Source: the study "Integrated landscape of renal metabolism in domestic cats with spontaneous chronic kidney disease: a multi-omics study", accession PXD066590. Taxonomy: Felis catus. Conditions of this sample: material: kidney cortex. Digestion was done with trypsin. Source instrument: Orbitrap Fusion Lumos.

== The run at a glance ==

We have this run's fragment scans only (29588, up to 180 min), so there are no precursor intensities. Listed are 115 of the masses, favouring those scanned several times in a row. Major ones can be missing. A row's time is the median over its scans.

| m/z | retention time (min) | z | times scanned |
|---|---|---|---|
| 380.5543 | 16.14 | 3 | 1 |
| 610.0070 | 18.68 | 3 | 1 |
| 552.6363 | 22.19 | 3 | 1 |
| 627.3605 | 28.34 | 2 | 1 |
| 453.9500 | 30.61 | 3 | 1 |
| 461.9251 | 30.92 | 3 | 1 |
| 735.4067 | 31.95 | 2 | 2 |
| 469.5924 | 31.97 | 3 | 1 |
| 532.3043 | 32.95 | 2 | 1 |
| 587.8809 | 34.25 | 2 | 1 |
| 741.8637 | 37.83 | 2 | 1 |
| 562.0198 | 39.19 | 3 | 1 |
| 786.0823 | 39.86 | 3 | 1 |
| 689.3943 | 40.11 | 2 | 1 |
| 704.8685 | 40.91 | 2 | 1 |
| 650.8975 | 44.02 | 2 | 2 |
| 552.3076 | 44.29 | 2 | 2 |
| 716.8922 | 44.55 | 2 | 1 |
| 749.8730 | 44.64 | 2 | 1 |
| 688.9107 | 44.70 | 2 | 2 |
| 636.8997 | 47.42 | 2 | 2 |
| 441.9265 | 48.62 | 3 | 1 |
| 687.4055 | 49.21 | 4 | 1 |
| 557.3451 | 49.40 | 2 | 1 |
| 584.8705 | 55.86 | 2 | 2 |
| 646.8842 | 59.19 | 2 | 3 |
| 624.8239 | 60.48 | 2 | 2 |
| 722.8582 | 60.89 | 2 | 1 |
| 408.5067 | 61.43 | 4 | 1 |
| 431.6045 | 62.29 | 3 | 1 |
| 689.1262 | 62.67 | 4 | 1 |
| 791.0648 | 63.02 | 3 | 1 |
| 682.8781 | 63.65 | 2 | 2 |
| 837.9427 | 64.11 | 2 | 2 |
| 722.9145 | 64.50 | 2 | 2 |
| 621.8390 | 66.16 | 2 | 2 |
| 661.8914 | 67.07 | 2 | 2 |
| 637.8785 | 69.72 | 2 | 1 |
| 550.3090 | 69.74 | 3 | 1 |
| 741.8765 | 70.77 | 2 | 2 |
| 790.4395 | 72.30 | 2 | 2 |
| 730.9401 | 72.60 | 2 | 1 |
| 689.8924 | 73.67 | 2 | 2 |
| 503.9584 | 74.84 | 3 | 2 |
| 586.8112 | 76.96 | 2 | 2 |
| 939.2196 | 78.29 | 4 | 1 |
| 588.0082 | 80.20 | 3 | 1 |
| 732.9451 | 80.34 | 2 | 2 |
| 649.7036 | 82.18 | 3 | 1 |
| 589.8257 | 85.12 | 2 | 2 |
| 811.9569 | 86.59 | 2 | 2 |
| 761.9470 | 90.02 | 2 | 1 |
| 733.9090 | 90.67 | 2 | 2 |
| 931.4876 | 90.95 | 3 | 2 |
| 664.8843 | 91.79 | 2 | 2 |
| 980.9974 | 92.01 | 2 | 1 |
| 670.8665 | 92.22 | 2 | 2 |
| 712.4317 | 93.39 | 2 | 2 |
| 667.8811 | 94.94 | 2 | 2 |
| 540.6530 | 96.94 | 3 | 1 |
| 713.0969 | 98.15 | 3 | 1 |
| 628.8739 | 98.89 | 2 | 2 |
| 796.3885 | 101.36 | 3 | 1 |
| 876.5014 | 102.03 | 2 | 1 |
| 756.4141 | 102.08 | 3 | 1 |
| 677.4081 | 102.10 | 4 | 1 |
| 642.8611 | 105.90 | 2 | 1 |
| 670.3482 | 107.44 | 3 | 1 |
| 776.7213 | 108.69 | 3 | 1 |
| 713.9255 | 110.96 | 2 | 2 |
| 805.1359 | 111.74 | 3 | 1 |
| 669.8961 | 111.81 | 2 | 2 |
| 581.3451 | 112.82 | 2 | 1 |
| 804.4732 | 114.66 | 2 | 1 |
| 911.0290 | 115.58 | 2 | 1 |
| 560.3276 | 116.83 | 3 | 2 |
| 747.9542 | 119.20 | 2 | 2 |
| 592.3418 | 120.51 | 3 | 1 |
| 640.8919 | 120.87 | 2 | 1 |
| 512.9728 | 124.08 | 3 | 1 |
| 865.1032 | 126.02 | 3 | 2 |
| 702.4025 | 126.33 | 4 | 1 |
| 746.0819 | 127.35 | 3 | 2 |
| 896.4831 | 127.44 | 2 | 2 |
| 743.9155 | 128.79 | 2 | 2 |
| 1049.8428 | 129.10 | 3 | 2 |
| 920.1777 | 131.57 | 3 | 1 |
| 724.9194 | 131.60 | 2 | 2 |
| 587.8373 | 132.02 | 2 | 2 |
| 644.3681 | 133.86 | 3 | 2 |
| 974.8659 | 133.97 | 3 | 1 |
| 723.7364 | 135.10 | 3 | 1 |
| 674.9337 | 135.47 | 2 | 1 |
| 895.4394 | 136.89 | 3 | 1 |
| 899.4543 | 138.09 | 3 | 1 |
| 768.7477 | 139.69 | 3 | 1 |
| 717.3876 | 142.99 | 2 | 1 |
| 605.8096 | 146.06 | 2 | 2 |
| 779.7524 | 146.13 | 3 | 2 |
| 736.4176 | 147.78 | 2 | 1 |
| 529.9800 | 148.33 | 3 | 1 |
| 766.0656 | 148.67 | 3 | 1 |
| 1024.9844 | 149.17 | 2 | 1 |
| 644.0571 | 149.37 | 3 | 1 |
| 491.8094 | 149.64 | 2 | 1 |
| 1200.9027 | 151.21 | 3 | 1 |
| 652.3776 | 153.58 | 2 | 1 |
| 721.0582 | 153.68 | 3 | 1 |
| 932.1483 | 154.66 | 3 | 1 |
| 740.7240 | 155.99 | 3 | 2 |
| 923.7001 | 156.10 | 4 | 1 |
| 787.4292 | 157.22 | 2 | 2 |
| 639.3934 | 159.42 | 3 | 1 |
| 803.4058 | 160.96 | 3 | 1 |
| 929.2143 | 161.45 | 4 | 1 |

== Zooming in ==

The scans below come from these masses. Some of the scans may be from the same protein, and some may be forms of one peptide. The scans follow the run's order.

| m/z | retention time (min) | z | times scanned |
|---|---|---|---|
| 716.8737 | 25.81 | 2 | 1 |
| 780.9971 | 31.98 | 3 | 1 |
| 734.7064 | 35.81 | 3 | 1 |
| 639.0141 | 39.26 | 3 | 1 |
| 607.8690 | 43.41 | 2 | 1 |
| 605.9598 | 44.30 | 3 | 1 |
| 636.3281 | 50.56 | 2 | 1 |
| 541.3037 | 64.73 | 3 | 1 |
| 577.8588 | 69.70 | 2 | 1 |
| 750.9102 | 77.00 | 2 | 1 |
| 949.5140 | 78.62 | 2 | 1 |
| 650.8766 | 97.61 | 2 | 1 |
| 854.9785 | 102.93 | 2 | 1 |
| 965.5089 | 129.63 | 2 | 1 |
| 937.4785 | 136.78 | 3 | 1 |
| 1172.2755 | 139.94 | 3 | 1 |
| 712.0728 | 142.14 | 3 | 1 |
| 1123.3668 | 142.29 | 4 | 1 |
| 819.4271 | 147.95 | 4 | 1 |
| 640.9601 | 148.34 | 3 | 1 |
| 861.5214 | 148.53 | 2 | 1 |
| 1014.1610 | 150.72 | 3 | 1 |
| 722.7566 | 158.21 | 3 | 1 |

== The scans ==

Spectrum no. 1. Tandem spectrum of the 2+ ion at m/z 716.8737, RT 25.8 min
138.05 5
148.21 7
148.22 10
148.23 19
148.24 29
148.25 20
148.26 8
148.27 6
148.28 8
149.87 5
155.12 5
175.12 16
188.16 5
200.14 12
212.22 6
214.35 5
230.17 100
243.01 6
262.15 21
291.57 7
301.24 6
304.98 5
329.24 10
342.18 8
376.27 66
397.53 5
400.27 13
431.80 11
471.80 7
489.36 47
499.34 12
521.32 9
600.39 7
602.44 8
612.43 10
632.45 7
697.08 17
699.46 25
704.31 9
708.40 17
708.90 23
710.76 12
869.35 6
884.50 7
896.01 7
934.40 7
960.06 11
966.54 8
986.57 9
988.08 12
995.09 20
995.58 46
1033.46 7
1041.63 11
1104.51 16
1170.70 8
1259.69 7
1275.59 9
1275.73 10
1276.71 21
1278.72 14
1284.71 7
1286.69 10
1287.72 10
Peak identities: intact tag (230.17), y2 (262.15), y1 (175.12), y10 (1104.51), b2 (400.27), b3 (499.34), b1 (329.24), y6 (704.31), y3-NH3 (342.18), y9 (1033.46), y8 (934.40), b4 (600.39), a1 (301.24)
Best match: (+229.16)-VAVTEGC(+57.02)QPSR (confidence 0.90)

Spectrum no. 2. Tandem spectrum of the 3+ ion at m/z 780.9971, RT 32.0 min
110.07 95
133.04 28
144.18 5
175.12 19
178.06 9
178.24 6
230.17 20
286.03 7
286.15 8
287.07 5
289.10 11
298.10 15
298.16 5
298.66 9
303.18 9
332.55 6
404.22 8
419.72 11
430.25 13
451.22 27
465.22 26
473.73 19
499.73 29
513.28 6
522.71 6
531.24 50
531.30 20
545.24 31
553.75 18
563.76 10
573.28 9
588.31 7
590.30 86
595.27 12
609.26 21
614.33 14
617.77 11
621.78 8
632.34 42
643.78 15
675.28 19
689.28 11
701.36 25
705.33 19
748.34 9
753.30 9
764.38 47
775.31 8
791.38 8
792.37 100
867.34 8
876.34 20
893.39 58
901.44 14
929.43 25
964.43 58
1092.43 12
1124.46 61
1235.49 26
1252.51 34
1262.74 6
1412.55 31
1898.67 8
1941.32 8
Peak identities: b5 (792.37), imm(H) (110.07), y5 (590.30), y10 (1124.46), y8 (893.39), y9 (964.43), a5 (764.38), b4 (632.34), y11 (1252.51), b7^2+ (545.24), y12 (1412.55), imm(C(cam)) (133.04), b6^2+ (465.22), y11-NH3 (1235.49), b6 (929.43), b8^2+ (609.26), b3 (531.30), intact tag (230.17), b13^2+ (876.34), y1 (175.12), y6 (705.33), int C(+57.02)H (298.10), b4-H2O (614.33), a6 (901.44), b2 (430.25), int C(+57.02)Q (289.10), b9^2+ (689.28), y3 (303.18), y5-NH3 (573.28), y3-NH3 (286.15), y4 (404.22), b13-H2O^2+ (867.34), b3-H2O (513.28)
Best match: (+229.16)-AETTC(+57.02)HC(+57.02)QC(+57.02)AGMDWTGAR (confidence 0.99)

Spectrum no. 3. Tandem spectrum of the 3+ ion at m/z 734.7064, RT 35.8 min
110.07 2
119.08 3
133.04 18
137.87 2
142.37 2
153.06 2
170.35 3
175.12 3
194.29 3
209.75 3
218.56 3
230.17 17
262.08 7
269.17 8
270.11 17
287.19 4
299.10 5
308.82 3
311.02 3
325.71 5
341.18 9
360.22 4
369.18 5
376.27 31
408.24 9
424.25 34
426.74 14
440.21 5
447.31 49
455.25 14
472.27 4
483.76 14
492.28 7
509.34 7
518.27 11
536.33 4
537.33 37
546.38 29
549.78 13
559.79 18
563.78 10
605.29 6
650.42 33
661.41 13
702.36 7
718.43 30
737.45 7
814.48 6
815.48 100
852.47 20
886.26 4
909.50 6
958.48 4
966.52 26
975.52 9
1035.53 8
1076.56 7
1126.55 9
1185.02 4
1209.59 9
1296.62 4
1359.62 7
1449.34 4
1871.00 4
Peak identities: y6 (815.48), y2 (447.31), b3 (537.33), b2 (424.25), b4 (650.42), y1 (376.27), y5 (718.43), y3 (546.38), b8 (966.52), b6 (852.47), imm(C(cam)) (133.04), int PGD (270.11), intact tag (230.17), b6^2+ (426.74), b7^2+ (455.25), b8^2+ (483.76), y4 (661.41), b9^2+ (563.78), y6^2+ (408.24), b10-H2O (1209.59), y7 (975.52), b9 (1126.55), b3^2+ (269.17), int C(+57.02)T (262.08), y8 (1076.56), a3 (509.34), b5 (737.45), b10-H2O^2+ (605.29), b7 (909.50), int PGDV (369.18), int PGDVA (440.21), b4^2+ (325.71), b5-H2O^2+ (360.22), b1 (287.19), imm(H) (110.07)
Best match: (+229.16)-GHIISDGGC(+57.02)TC(+57.02)PGDVAK(+229.16) (confidence 0.99)

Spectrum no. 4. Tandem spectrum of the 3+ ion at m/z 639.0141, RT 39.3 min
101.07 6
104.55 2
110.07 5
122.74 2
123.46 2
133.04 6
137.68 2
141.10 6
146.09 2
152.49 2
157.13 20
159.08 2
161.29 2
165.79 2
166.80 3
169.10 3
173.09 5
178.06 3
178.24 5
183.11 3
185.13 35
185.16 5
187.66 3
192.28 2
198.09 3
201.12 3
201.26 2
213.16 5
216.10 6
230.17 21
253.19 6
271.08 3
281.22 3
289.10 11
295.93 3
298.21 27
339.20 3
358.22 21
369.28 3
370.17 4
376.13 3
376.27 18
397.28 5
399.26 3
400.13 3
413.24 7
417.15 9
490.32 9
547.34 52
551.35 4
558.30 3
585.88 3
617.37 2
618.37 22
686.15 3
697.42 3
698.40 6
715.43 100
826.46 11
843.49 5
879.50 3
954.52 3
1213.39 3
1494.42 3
Peak identities: y5 (715.43), y3 (547.34), b2 (185.13), b3 (298.21), y4 (618.37), intact tag (230.17), y5^2+ (358.22), a2 (157.13), y1 (376.27), int QC(+57.02) (289.10), y6-NH3 (826.46), y2 (490.32), int QC(+57.02)Q (417.15), int PA-CO (141.10), imm(C(cam)) (133.04), imm(Q) (101.07), int SQ (216.10), y5-NH3 (698.40), y6 (843.49), int LV (213.16), int TA (173.09), b4 (397.28), int LV-CO (185.16), b6-H2O (551.35), int VT-H2O (183.11), y7-NH3 (954.52), int VT (201.12), a4 (369.28), int PA (169.10), int SQC(+57.02) (376.13), int SQ-H2O (198.09)
Best match: ALLVTASQC(+57.02)QQPAGNK(+229.16) (confidence 0.99)

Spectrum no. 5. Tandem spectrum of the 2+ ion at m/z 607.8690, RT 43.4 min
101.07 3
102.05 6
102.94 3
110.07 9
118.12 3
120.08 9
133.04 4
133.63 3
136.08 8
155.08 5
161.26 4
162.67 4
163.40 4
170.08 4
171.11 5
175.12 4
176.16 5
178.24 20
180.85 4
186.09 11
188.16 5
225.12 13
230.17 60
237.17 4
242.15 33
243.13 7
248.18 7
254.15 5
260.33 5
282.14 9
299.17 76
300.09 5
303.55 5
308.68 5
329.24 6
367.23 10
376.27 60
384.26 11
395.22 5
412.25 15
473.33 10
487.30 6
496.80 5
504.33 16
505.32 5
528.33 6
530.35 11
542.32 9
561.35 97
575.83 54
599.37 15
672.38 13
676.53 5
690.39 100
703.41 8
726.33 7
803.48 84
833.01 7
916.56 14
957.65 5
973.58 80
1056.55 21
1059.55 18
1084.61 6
Peak identities: y4 (690.39), y3 (561.35), y5 (803.48), y7 (973.58), b3 (299.17), intact tag (230.17), y1 (376.27), b2 (242.15), y2 (504.33), b4 (412.25), y6 (916.56), b2-NH3 (225.12), y4-H2O (672.38), int QG (186.09), a4 (384.26), b3-NH3 (282.14), y8-H2O^2+ (542.32), int LE (243.13), y8-NH3 (1084.61), imm(E) (102.05), int GL (171.11), b4-NH3 (395.22), imm(Q) (101.07)
Best match: IQGLLEGQK(+229.16) (confidence 0.99)

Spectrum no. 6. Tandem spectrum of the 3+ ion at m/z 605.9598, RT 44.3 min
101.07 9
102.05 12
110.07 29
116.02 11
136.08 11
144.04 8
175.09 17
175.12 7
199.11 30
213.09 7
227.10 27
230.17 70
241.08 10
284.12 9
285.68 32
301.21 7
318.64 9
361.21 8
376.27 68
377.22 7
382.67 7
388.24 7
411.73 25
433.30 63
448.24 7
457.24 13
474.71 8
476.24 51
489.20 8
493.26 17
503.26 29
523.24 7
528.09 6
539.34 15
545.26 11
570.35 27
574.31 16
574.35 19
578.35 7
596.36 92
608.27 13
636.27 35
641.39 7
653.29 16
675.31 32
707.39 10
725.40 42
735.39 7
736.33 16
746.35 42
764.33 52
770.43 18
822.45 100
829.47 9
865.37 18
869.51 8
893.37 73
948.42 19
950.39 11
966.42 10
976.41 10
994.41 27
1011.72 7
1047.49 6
Peak identities: y5 (822.45), y3 (596.36), b5 (893.37), intact tag (230.17), y1 (376.27), b4 (764.33), b2 (476.24), y4 (725.40), b3 (636.27), int TP (199.11), int PE (227.10), b6 (994.41), y5^2+ (411.73), a5 (865.37), a4 (736.33), y2 (539.34), a3 (608.27), imm(E) (102.05), imm(Y) (136.08), y4-H2O (707.39), b6-H2O (976.41), a6 (966.42), int PEG (284.12), imm(Q) (101.07), b1 (361.21), y3-H2O (578.35), a2 (448.24)
Best match: (+229.16)-MDC(+57.02)QETPEGYK(+229.16) (confidence 0.99)

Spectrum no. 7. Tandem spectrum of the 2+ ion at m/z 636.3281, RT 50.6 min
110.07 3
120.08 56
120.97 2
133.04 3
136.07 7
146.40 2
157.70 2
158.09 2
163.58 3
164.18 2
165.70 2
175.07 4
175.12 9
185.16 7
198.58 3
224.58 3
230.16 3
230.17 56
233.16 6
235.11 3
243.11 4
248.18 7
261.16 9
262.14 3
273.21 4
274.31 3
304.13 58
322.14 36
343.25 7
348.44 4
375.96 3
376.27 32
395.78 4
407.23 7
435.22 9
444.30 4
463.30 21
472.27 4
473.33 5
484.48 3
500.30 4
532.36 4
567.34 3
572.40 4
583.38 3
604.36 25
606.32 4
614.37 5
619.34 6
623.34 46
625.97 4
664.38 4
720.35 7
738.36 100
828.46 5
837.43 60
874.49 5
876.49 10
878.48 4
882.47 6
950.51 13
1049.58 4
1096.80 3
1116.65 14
Peak identities: y4 (738.36), y5 (837.43), b3-H2O (304.13), intact tag (230.17), imm(F) (120.08), y3 (623.34), b3 (322.14), y1 (376.27), y2 (463.30), y6 (950.51), b4 (435.22), int FL (261.16), y4-H2O (720.35), a4 (407.23), int FL-CO (233.16), b2 (175.07), imm(C(cam)) (133.04), int SF (235.11)
Best match: SSFLVDC(+57.02)SK(+229.16) (confidence 0.99)

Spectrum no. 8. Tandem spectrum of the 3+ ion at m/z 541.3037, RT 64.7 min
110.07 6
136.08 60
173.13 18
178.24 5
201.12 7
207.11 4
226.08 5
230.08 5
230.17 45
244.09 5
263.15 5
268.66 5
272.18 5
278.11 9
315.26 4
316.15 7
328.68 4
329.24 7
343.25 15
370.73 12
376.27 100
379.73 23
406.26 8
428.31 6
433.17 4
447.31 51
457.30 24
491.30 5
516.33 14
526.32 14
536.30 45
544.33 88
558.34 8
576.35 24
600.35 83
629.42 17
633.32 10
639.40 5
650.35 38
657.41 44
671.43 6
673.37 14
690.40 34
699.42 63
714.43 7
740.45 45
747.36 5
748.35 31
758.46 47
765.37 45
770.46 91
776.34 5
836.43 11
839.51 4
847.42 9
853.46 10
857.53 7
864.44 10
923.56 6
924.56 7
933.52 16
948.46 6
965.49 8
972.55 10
Peak identities: y1 (376.27), b3 (544.33), b5 (758.46), y2 (536.30), y4 (765.37), intact tag (230.17), b5-H2O (740.45), b4 (657.41), y3 (650.35), y4-NH3 (748.35), b2 (457.30), int SI-CO (173.13), a4 (629.42), b1 (343.25), a3 (516.33), b3-H2O (526.32), y5 (864.44), y3-NH3 (633.32), b7 (972.55), y5-NH3 (847.42), y6 (965.49), b6 (857.53), int SI (201.12), int TVD (316.15), y6-NH3 (948.46), y2^2+ (268.66), b4-H2O (639.40), y4-H2O (747.36), int DN (230.08), a1 (315.26), b6-H2O (839.51)
Best match: (+229.16)-INSITVDNC(+57.02)K(+229.16) (confidence 0.99)

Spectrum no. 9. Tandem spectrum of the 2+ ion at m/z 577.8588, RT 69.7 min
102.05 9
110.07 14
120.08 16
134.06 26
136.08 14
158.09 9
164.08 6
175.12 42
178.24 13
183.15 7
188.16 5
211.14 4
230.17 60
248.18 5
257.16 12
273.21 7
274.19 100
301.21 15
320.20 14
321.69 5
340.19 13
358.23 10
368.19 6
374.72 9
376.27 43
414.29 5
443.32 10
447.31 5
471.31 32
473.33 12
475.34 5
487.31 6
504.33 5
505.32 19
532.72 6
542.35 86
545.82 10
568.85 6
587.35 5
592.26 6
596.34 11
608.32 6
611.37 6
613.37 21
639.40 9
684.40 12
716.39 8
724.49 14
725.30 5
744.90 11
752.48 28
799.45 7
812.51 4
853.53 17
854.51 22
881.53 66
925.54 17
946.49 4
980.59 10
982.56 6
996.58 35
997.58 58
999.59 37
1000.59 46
Peak identities: y2 (274.19), b4 (542.35), b7 (881.53), intact tag (230.17), y1 (175.12), b3 (471.31), b6 (752.48), y8 (854.51), y5 (613.37), a7 (853.53), b1 (301.21), a6 (724.49), int PLE (340.19), y6 (684.40), y2-NH3 (257.16), y5-NH3 (596.34), b2 (358.23), a3 (443.32), b8 (980.59), y1-NH3 (158.09), b5 (639.40), imm(E) (102.05), a1 (273.21), int PL-CO (183.15), prec-H2O^2+ (568.85), int PL (211.14)
Best match: (+229.16)-AGLAPLEVR (confidence 0.99)

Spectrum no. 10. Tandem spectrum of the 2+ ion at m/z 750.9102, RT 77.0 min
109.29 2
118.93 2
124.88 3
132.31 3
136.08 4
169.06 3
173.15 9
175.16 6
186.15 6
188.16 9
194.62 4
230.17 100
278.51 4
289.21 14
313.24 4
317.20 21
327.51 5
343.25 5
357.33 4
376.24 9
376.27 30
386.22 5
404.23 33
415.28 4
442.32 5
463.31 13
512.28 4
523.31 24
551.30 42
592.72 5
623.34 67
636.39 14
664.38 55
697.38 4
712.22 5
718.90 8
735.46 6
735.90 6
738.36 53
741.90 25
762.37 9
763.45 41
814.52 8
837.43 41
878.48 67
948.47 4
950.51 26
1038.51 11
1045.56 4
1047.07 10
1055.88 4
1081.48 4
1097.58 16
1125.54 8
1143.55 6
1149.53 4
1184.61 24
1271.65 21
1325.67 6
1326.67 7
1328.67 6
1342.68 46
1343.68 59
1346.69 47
Compared with scan 7, the neutral mass is about 229.16 Da heavier. Recurring here: that scan's y1, y2, y3, y4, y5 and y6. Shifted by that mass: scan 7's b2 to 404.23, b3 to 551.30, b4 to 664.38.
Peak identities: intact tag (230.17), b6 (878.48), y3 (623.34), b4 (664.38), y4 (738.36), b3 (551.30), b5 (763.45), y5 (837.43), b2 (404.23), y1 (376.27), y6 (950.51), prec-H2O^2+ (741.90), a3 (523.31), y8 (1184.61), b1 (317.20), y7 (1097.58), a4 (636.39), a1 (289.21), y2 (463.31), b7 (1038.51), a2 (376.24), b8 (1125.54), a5 (735.46), b2-H2O (386.22)
Best match: (+229.16)-SSFLVDC(+57.02)SK(+229.16) (confidence 0.99)

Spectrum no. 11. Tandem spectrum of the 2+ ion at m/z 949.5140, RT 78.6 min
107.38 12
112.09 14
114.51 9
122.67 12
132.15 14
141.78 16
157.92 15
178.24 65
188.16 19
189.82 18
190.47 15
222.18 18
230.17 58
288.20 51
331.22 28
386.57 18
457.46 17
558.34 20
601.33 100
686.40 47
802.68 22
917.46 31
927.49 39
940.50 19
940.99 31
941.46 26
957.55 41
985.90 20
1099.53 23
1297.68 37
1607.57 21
Peak identities: y5 (601.33), intact tag (230.17), y2 (288.20), b4 (686.40), b7 (957.55), b10 (1297.68), prec-NH3^2+ (940.99), b1 (331.22), y8 (941.46), y10 (1099.53), b3 (558.34), prec-H2O^2+ (940.50), imm(R-NH3) (112.09)
Best match: (+229.16)-TLNQLGTPQDSPELR (confidence 0.99)

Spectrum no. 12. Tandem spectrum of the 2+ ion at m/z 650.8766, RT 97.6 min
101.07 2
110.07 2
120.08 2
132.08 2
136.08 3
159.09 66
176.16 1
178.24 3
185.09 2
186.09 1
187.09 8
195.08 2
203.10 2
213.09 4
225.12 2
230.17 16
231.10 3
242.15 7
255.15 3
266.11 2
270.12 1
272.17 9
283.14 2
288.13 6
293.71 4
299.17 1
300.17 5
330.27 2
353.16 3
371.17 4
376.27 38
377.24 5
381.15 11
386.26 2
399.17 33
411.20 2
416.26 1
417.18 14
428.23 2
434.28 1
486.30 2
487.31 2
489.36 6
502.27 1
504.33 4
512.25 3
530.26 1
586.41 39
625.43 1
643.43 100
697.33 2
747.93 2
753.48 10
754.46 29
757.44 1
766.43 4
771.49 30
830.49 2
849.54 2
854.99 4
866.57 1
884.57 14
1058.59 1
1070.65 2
Peak identities: y4 (643.43), imm(W) (159.09), y3 (586.41), y1 (376.27), b3-H2O (399.17), y5 (771.49), y5-NH3 (754.46), intact tag (230.17), y6 (884.57), b3 (417.18), int WL-CO (272.17), int LQ (242.15), y2 (489.36), int TW (288.13), int WL (300.17), b2-H2O (213.09), b4-H2O (512.25), b2 (231.10), imm(Q) (101.07), a2 (203.10), int WLQ (428.23), y7 (1070.65), b6-H2O (697.33), int LQG (299.17), y4-H2O (625.43), int TW-H2O (270.12), y6-NH3^2+ (434.28), a4 (502.27), int QG (186.09), b4 (530.26)
Best match: ETWLQGPLK(+229.16) (confidence 0.99)

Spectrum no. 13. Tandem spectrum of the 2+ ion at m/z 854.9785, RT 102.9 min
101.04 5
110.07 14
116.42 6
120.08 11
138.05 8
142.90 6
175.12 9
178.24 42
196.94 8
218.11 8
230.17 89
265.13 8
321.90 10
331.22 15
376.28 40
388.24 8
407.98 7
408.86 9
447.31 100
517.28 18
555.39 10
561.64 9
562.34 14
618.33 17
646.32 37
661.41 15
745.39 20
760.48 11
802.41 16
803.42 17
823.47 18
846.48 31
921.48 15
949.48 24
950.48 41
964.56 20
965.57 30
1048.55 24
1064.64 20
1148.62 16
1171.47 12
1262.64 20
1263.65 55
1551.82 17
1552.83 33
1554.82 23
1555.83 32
Peak identities: y2 (447.31), intact tag (230.17), y1 (376.28), b4 (646.32), b7 (949.48), b8 (1048.55), b10 (1262.64), b5 (745.39), y7 (964.56), b3 (517.28), a4 (618.33), b6 (802.41), b1 (331.22), y4 (661.41), a7 (921.48), y3 (562.34), imm(F) (120.08), y5 (760.48), b2 (388.24)
Best match: (+229.16)-TGEEVGFVVDAK(+229.16) (confidence 0.99)

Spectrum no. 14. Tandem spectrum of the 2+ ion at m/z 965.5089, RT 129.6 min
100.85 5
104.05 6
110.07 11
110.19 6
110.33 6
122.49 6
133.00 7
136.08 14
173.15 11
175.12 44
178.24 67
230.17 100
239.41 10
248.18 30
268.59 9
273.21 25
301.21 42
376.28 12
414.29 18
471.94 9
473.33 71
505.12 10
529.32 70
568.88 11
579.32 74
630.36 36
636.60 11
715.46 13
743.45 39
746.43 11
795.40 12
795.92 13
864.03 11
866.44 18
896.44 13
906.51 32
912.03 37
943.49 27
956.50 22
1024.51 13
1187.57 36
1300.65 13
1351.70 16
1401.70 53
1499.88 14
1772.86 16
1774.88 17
Peak identities: intact tag (230.17), y5 (579.32), b3 (529.32), y12 (1401.70), y1 (175.12), b1 (301.21), b5 (743.45), y10 (1187.57), b4 (630.36), b6 (906.51), a1 (273.21), prec-H2O^2+ (956.50), b2 (414.29), b10 (1351.70), imm(Y) (136.08), y8 (896.44), a5 (715.46), y9 (1024.51), y11 (1300.65), y7 (795.40)
Best match: (+229.16)-AIDTIYQTTDFSGIR (confidence 0.99)

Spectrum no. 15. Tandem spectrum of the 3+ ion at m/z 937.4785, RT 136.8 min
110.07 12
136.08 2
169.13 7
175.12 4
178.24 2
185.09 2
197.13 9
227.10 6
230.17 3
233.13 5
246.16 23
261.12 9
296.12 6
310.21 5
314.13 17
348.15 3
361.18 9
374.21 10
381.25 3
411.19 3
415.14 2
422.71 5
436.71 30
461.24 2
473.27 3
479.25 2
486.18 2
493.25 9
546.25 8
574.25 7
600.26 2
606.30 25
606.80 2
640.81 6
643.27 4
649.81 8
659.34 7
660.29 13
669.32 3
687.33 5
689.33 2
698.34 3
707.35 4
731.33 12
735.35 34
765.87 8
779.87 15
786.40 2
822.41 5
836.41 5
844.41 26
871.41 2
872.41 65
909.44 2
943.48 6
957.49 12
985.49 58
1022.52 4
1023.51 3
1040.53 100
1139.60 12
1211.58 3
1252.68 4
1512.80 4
Peak identities: y10 (1040.53), b5 (872.41), b6 (985.49), b4 (735.35), b5^2+ (436.71), y8 (844.41), b3 (606.30), y2 (246.16), int PES (314.13), b11^2+ (779.87), y6 (660.29), y11 (1139.60), a6 (957.49), y7 (731.33), imm(H) (110.07), int PYL (374.21), int PY (261.12), y3 (361.18), b6^2+ (493.25), int VP (197.13), b9^2+ (649.81), int VP-CO (169.13), int PESPY (574.25), int PES-H2O (296.12), int PE (227.10), y9 (943.48), b9-H2O^2+ (640.81), int PESPYL (687.33), b12^2+ (836.41), int PY-CO (233.13), int LVP (310.21), y8^2+ (422.71), y10-H2O (1022.52), y14 (1512.80), y12 (1252.68), y6-NH3 (643.27), a4 (707.35), y1 (175.12), int SPY (348.15), b10^2+ (698.34), int PVIA (381.25), int PESP (411.19), y10-NH3 (1023.51), int PYLV (473.27), intact tag (230.17), b8 (1211.58), int SPYL (461.24), int PSDDA (486.18), b10-H2O^2+ (689.33), int PSDD (415.14), int SP (185.09), imm(Y) (136.08)
Best match: (+229.16)-FNDEHIPESPYLVPVIAPSDDAR (confidence 0.99)

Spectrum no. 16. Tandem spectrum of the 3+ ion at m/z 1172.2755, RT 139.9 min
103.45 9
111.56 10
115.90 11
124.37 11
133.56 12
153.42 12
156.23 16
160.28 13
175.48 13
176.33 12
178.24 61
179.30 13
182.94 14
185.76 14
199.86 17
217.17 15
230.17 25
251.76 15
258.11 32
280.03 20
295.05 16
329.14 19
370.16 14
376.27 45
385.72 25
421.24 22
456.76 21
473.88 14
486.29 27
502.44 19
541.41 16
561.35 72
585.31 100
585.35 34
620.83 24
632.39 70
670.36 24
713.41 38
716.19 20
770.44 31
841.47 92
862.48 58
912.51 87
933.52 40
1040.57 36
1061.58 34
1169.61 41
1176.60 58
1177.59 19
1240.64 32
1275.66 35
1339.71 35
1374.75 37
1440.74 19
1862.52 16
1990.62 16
Peak identities: b6 (841.47), b7 (912.51), y3 (561.35), y4 (632.39), y9 (1176.60), y6 (862.48), y1 (376.27), b9 (1169.61), y7 (933.52), b4 (713.41), y11 (1374.75), b8 (1040.57), y10 (1275.66), b11 (1339.71), b3 (585.35), y8 (1061.58), int QE (258.11), b10 (1240.64), b5 (770.44), b2 (486.29), intact tag (230.17), int AQE (329.14)
Best match: (+229.16)-QQVQGAAQEAVTAAGSSAQQVVDQATEAGQK(+229.16) (confidence 0.99)

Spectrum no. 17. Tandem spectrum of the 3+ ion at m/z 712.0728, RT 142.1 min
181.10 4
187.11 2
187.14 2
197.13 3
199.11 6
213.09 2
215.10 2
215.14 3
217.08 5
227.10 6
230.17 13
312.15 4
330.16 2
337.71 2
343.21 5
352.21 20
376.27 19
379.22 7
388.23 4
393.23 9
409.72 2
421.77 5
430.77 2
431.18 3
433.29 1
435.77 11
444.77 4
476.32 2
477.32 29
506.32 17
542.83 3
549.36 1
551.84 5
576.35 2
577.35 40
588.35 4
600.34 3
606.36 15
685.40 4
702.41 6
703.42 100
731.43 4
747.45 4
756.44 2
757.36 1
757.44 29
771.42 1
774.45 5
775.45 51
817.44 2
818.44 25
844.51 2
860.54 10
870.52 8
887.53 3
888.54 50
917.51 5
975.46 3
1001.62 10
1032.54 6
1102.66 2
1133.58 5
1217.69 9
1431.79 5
Peak identities: y4 (703.42), b5 (775.45), b6 (888.54), b3 (577.35), b5-H2O (757.44), y2 (477.32), y5 (818.44), y4^2+ (352.21), y1 (376.27), b2 (506.32), y3 (606.36), intact tag (230.17), b7 (1001.62), a6 (860.54), b9 (1217.69), b1 (393.23), b6-H2O (870.52), int PT (199.11), y7 (1032.54), int PE (227.10), y4-H2O^2+ (343.21), int TD (217.08), y6 (917.51), b11 (1431.79), y8 (1133.58), y3-H2O (588.35), y4-H2O (685.40), int VDP (312.15), a5 (747.45), int PT-H2O (181.10), int TI (215.14), int TDVD (431.18), int TI-H2O (197.13), b8 (1102.66), int TI-CO (187.14), int LTD (330.16), int DV-CO (187.11), int DV (215.10), int DP (213.09), y5^2+ (409.72), a3 (549.36)
Best match: (+229.16)-YIAPTILTDVDPETK(+229.16) (confidence 0.99)

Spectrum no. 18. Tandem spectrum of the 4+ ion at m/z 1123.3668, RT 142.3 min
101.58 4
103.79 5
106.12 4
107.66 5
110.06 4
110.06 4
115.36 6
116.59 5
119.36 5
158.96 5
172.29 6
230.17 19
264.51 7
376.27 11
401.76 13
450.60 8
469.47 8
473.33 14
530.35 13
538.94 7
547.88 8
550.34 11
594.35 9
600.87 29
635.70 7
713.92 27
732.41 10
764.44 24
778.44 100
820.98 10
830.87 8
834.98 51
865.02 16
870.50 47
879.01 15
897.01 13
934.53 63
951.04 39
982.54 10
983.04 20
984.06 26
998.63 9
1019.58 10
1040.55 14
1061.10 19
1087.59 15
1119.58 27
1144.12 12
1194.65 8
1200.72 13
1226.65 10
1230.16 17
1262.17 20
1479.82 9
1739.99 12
Peak identities: b10^2+ (778.44), b13^2+ (934.53), b11^2+ (834.98), b12^2+ (870.50), y14-CH4SO^2+ (951.04), b7^2+ (600.87), b9^2+ (713.92), y17^2+ (1119.58), b14^2+ (984.06), y14^2+ (983.04), y20^2+ (1262.17), b16-H2O^2+ (1061.10), intact tag (230.17), y20-CH4SO^2+ (1230.16), y12-CH4SO^2+ (865.02), y17-CH4SO^2+ (1087.59), y15^2+ (1040.55), y12^2+ (897.01), b3^2+ (401.76), y3-CH4SO (530.35), b7 (1200.72), b12 (1739.99), y1 (376.27), b6^2+ (550.34), y5-CH4SO (732.41), y19^2+ (1226.65), b15^2+ (1019.58), b5 (998.63), y3 (594.35), y19-CH4SO^2+ (1194.65)
Best match: (+229.16)-QSK(+229.16)PVTTPEEIAQVATISAN(+0.98)GDK(+229.16)EIGNIISDAM(+15.99)K(+229.16) with an M+1 precursor (confidence 0.90)

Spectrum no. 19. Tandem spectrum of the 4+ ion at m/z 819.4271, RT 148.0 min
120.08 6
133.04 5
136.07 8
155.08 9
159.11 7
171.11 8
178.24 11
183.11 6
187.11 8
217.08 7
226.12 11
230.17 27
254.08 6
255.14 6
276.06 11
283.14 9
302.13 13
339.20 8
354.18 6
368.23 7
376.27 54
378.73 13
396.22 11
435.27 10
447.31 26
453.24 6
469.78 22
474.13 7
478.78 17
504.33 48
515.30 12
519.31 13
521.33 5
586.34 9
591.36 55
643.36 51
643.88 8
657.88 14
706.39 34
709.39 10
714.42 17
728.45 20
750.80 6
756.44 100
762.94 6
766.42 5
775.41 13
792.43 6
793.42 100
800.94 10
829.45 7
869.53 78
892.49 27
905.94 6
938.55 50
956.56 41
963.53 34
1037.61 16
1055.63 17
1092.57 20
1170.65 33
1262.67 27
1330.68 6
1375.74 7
Peak identities: y6 (793.42), b6 (756.44), b7 (869.53), y4 (591.36), y1 (376.27), b5 (643.36), b8-H2O (938.55), y3 (504.33), b8 (956.56), y8 (963.53), y5 (706.39), b10 (1170.65), y7 (892.49), y11 (1262.67), intact tag (230.17), y2 (447.31), a6 (728.45), y9 (1092.57), b9 (1055.63), b9-H2O (1037.61), int SVD (302.13), y6-H2O (775.41), b3 (515.30), int AGP (226.12), int PGALG (396.22), int DC(+57.02) (276.06), y15^2+ (800.94), int AGPG (283.14), b4 (586.34), int GP (155.08), int SV (187.11), int GL (171.11), int PGAL (339.20), int SV-CO (159.11), int SE (217.08), y16^2+ (829.45), b11 (1330.68), imm(C(cam)) (133.04)
Best match: (+229.16)-VGEAGLLSVDC(+57.02)SEAGPGALGLEAVSDSGAK(+229.16) (confidence 0.99)

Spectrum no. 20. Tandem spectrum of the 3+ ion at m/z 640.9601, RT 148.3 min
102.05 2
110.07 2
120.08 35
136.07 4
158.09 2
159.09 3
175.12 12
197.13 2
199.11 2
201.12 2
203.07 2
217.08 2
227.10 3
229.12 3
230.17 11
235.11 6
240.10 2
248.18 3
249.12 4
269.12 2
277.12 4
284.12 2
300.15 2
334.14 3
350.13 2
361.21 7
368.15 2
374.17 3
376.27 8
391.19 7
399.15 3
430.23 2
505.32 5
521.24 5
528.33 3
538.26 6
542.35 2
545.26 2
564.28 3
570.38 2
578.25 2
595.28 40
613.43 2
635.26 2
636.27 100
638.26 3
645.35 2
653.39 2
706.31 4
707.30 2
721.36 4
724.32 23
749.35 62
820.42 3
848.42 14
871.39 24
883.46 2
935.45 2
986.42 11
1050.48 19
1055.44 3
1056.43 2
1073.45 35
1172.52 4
Peak identities: b3 (636.27), b4 (749.35), y5 (595.28), imm(F) (120.08), y9 (1073.45), y7 (871.39), y6 (724.32), b7 (1050.48), b5 (848.42), y1 (175.12), y8 (986.42), intact tag (230.17), b1 (361.21), y3 (391.19), y4 (538.26), int FS (235.11), b2 (521.24), a4 (721.36), int FE-CO (249.12), y10 (1172.52), int FE (277.12), y6-H2O (706.31), y9-H2O (1055.44), a5 (820.42), int FEG (334.14), int DL (229.12), y3-NH3 (374.17), imm(E) (102.05), int SD (203.07), y9-NH3 (1056.43), b6 (935.45), int DL-CO (201.12), int SE (217.08), y6-NH3 (707.30), y1-NH3 (158.09), y5-NH3 (578.25), int SDF (350.13)
Best match: (+229.16)-MC(+57.02)DLVSDFEGFSER (confidence 0.99)

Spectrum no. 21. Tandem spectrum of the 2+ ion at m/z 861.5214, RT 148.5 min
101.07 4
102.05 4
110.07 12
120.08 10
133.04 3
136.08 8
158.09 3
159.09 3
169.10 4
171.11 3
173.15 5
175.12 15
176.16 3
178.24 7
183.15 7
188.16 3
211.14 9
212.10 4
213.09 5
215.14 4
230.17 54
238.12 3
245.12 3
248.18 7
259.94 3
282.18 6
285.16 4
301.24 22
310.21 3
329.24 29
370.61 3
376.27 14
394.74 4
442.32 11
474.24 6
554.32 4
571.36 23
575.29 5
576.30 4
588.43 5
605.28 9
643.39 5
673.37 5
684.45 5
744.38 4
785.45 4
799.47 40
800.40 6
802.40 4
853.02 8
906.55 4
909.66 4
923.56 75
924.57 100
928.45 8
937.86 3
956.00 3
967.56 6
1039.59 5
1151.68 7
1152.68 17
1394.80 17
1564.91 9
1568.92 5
Peak identities: y9 (923.56), intact tag (230.17), b5 (799.47), b1 (329.24), b3 (571.36), a1 (301.24), y1 (175.12), b2 (442.32), b9 (1151.68), b7 (967.56), int PAL (282.18), b4 (684.45), imm(E) (102.05), y5-NH3 (554.32), y2-NH3 (245.12), y1-NH3 (158.09), int PIV (310.21)
Best match: (+229.16)-VLELDPALAPIVSR (confidence 0.99)

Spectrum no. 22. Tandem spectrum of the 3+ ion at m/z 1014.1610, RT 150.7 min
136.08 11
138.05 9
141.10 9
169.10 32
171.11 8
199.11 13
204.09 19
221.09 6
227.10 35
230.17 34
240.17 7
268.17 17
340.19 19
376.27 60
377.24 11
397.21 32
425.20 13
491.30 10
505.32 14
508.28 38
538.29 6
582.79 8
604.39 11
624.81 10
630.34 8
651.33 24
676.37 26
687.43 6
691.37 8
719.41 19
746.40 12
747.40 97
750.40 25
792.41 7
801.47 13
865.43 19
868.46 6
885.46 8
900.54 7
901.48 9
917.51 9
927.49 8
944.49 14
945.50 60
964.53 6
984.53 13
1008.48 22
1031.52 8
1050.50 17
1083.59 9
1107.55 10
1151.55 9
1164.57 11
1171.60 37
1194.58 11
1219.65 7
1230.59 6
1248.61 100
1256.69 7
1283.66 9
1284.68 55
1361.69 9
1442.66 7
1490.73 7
Peak identities: y1 (376.27), intact tag (230.17), b7 (1008.48), b7-CH4SO (944.49), y2 (505.32), y5-CH4SO (801.47), y3 (604.39), imm(Y) (136.08), b9 (1164.57), b8 (1107.55), y9 (1283.66), b11 (1442.66), y6-CH4SO (900.54), y9-CH4SO (1219.65), b5 (792.41), y4-CH4SO (687.43), y6 (964.53)
Best match: (+229.16)-IM(+15.99)QSSSEVGYDAMLGDFVNM(+15.99)VEK(+229.16) (confidence 0.90)

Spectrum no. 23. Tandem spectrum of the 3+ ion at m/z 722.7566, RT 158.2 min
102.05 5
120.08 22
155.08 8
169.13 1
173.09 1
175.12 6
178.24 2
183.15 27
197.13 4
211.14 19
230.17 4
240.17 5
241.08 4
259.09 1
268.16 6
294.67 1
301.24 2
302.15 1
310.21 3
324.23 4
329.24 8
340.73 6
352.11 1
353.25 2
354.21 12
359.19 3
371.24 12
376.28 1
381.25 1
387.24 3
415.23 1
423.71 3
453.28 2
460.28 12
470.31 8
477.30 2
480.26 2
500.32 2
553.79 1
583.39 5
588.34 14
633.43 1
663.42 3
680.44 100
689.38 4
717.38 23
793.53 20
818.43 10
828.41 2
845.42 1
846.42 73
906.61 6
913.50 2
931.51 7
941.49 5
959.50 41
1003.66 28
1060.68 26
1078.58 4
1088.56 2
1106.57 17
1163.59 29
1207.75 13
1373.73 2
Peak identities: y6 (680.44), b5 (846.42), b6 (959.50), b8 (1163.59), y9 (1003.66), int PI-CO (183.15), y10 (1060.68), b4 (717.38), imm(F) (120.08), y7 (793.53), int PI (211.14), b7 (1106.57), b3 (588.34), y11 (1207.75), b2 (460.28), y3 (371.24), y3-NH3 (354.21), a5 (818.43), y4 (470.31), int GP (155.08), b1 (329.24), a6 (931.51), y1 (175.12), int GPI (268.16), y8 (906.61), y6^2+ (340.73), y5 (583.39), b6-H2O (941.49), imm(E) (102.05), int PIL (324.23), a4 (689.38), intact tag (230.17), a7 (1078.58), int VP (197.13), int EE-H2O (241.08), y6-NH3 (663.42), int PIV (310.21), a1 (301.24), y4-NH3 (453.28), b10 (1373.73), b7-H2O (1088.56), b5-H2O (828.41), int VP-CO (169.13), int EE (259.09), int FGP (302.15), int IFGP (415.23), int PILPIV (633.43), int GPIL (381.25)
Best match: (+229.16)-VMQEEIFGPILPIVPVR (confidence 0.99)

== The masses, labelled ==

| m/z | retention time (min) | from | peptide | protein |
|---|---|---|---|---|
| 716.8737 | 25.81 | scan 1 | (+229.16)-VAVTEGC(+57.02)QPSR | FLNB |
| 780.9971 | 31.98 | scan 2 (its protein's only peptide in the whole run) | (+229.16)-AETTC(+57.02)HC(+57.02)QC(+57.02)AGMDWTGAR | RETN (rests on one peptide) |
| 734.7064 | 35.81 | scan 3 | (+229.16)-GHIISDGGC(+57.02)TC(+57.02)PGDVAK(+229.16) | GMPR |
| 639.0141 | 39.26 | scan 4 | ALLVTASQC(+57.02)QQPAGNK(+229.16) | CAP1 |
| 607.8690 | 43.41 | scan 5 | IQGLLEGQK(+229.16) | ALDH3A2 |
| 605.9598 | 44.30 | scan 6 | (+229.16)-MDC(+57.02)QETPEGYK(+229.16) | FLNB |
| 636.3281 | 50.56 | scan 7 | SSFLVDC(+57.02)SK(+229.16) | FLNB |
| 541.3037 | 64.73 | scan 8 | (+229.16)-INSITVDNC(+57.02)K(+229.16) | CAP1 |
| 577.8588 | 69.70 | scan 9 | (+229.16)-AGLAPLEVR | FLNB |
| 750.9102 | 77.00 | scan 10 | (+229.16)-SSFLVDC(+57.02)SK(+229.16) | FLNB |
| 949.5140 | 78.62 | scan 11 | (+229.16)-TLNQLGTPQDSPELR | STX7 |
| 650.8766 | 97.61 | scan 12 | ETWLQGPLK(+229.16) | GSTP1 |
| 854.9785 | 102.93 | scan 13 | (+229.16)-TGEEVGFVVDAK(+229.16) | FLNB |
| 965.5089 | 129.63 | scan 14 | (+229.16)-AIDTIYQTTDFSGIR | ADAM10 |
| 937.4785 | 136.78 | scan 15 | (+229.16)-FNDEHIPESPYLVPVIAPSDDAR | FLNB |
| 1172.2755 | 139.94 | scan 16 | (+229.16)-QQVQGAAQEAVTAAGSSAQQVVDQATEAGQK(+229.16) | ADIRF |
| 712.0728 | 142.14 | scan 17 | (+229.16)-YIAPTILTDVDPETK(+229.16) | ALDH3A2 |
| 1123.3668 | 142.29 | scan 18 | (+229.16)-QSK(+229.16)PVTTPEEIAQVATISAN(+0.98)GDK(+229.16)EIGNIISDAM(+15.99)K(+229.16) with an M+1 precursor | 60 kDa heat shock protein, mitochondrial (A0ABI7YC12) |
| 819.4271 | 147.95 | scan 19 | (+229.16)-VGEAGLLSVDC(+57.02)SEAGPGALGLEAVSDSGAK(+229.16) | FLNB |
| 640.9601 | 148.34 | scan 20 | (+229.16)-MC(+57.02)DLVSDFEGFSER | ADSS2 |
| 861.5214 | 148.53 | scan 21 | (+229.16)-VLELDPALAPIVSR | AIP |
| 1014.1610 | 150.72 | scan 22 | (+229.16)-IM(+15.99)QSSSEVGYDAMLGDFVNM(+15.99)VEK(+229.16) | 60 kDa heat shock protein, mitochondrial (A0ABI7YC12) |
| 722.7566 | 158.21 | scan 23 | (+229.16)-VMQEEIFGPILPIVPVR | ALDH3A2 |

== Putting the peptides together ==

- Scans 1, 6, 7, 9, 10, 13, 15 and 19: 7 peptides of Calponin-homology (CH) domain-containing protein (FLNB, A0ABI7YC43). These scans cover residues 1148-1177, 1320-1330, 1450-1458, 1661-1672, 2297-2319, 2460-2470 and 2562-2570 of its 2633 residues.
- Scans 4 and 8: 2 peptides of Adenylyl cyclase-associated protein (CAP1, A0ABI8AJ08). These scans cover residues 89-104 and 371-380 of its 479 residues.
- Scans 5, 17 and 23: 3 peptides of Aldehyde dehydrogenase (ALDH3A2, A0ABI7XY13). These scans cover residues 291-299 and 312-343 of its 515 residues.
- Scans 18 and 22: 2 peptides of 60 kDa heat shock protein, mitochondrial (A0ABI7YC12). These scans cover residues 158-191 and 484-506 of its 563 residues.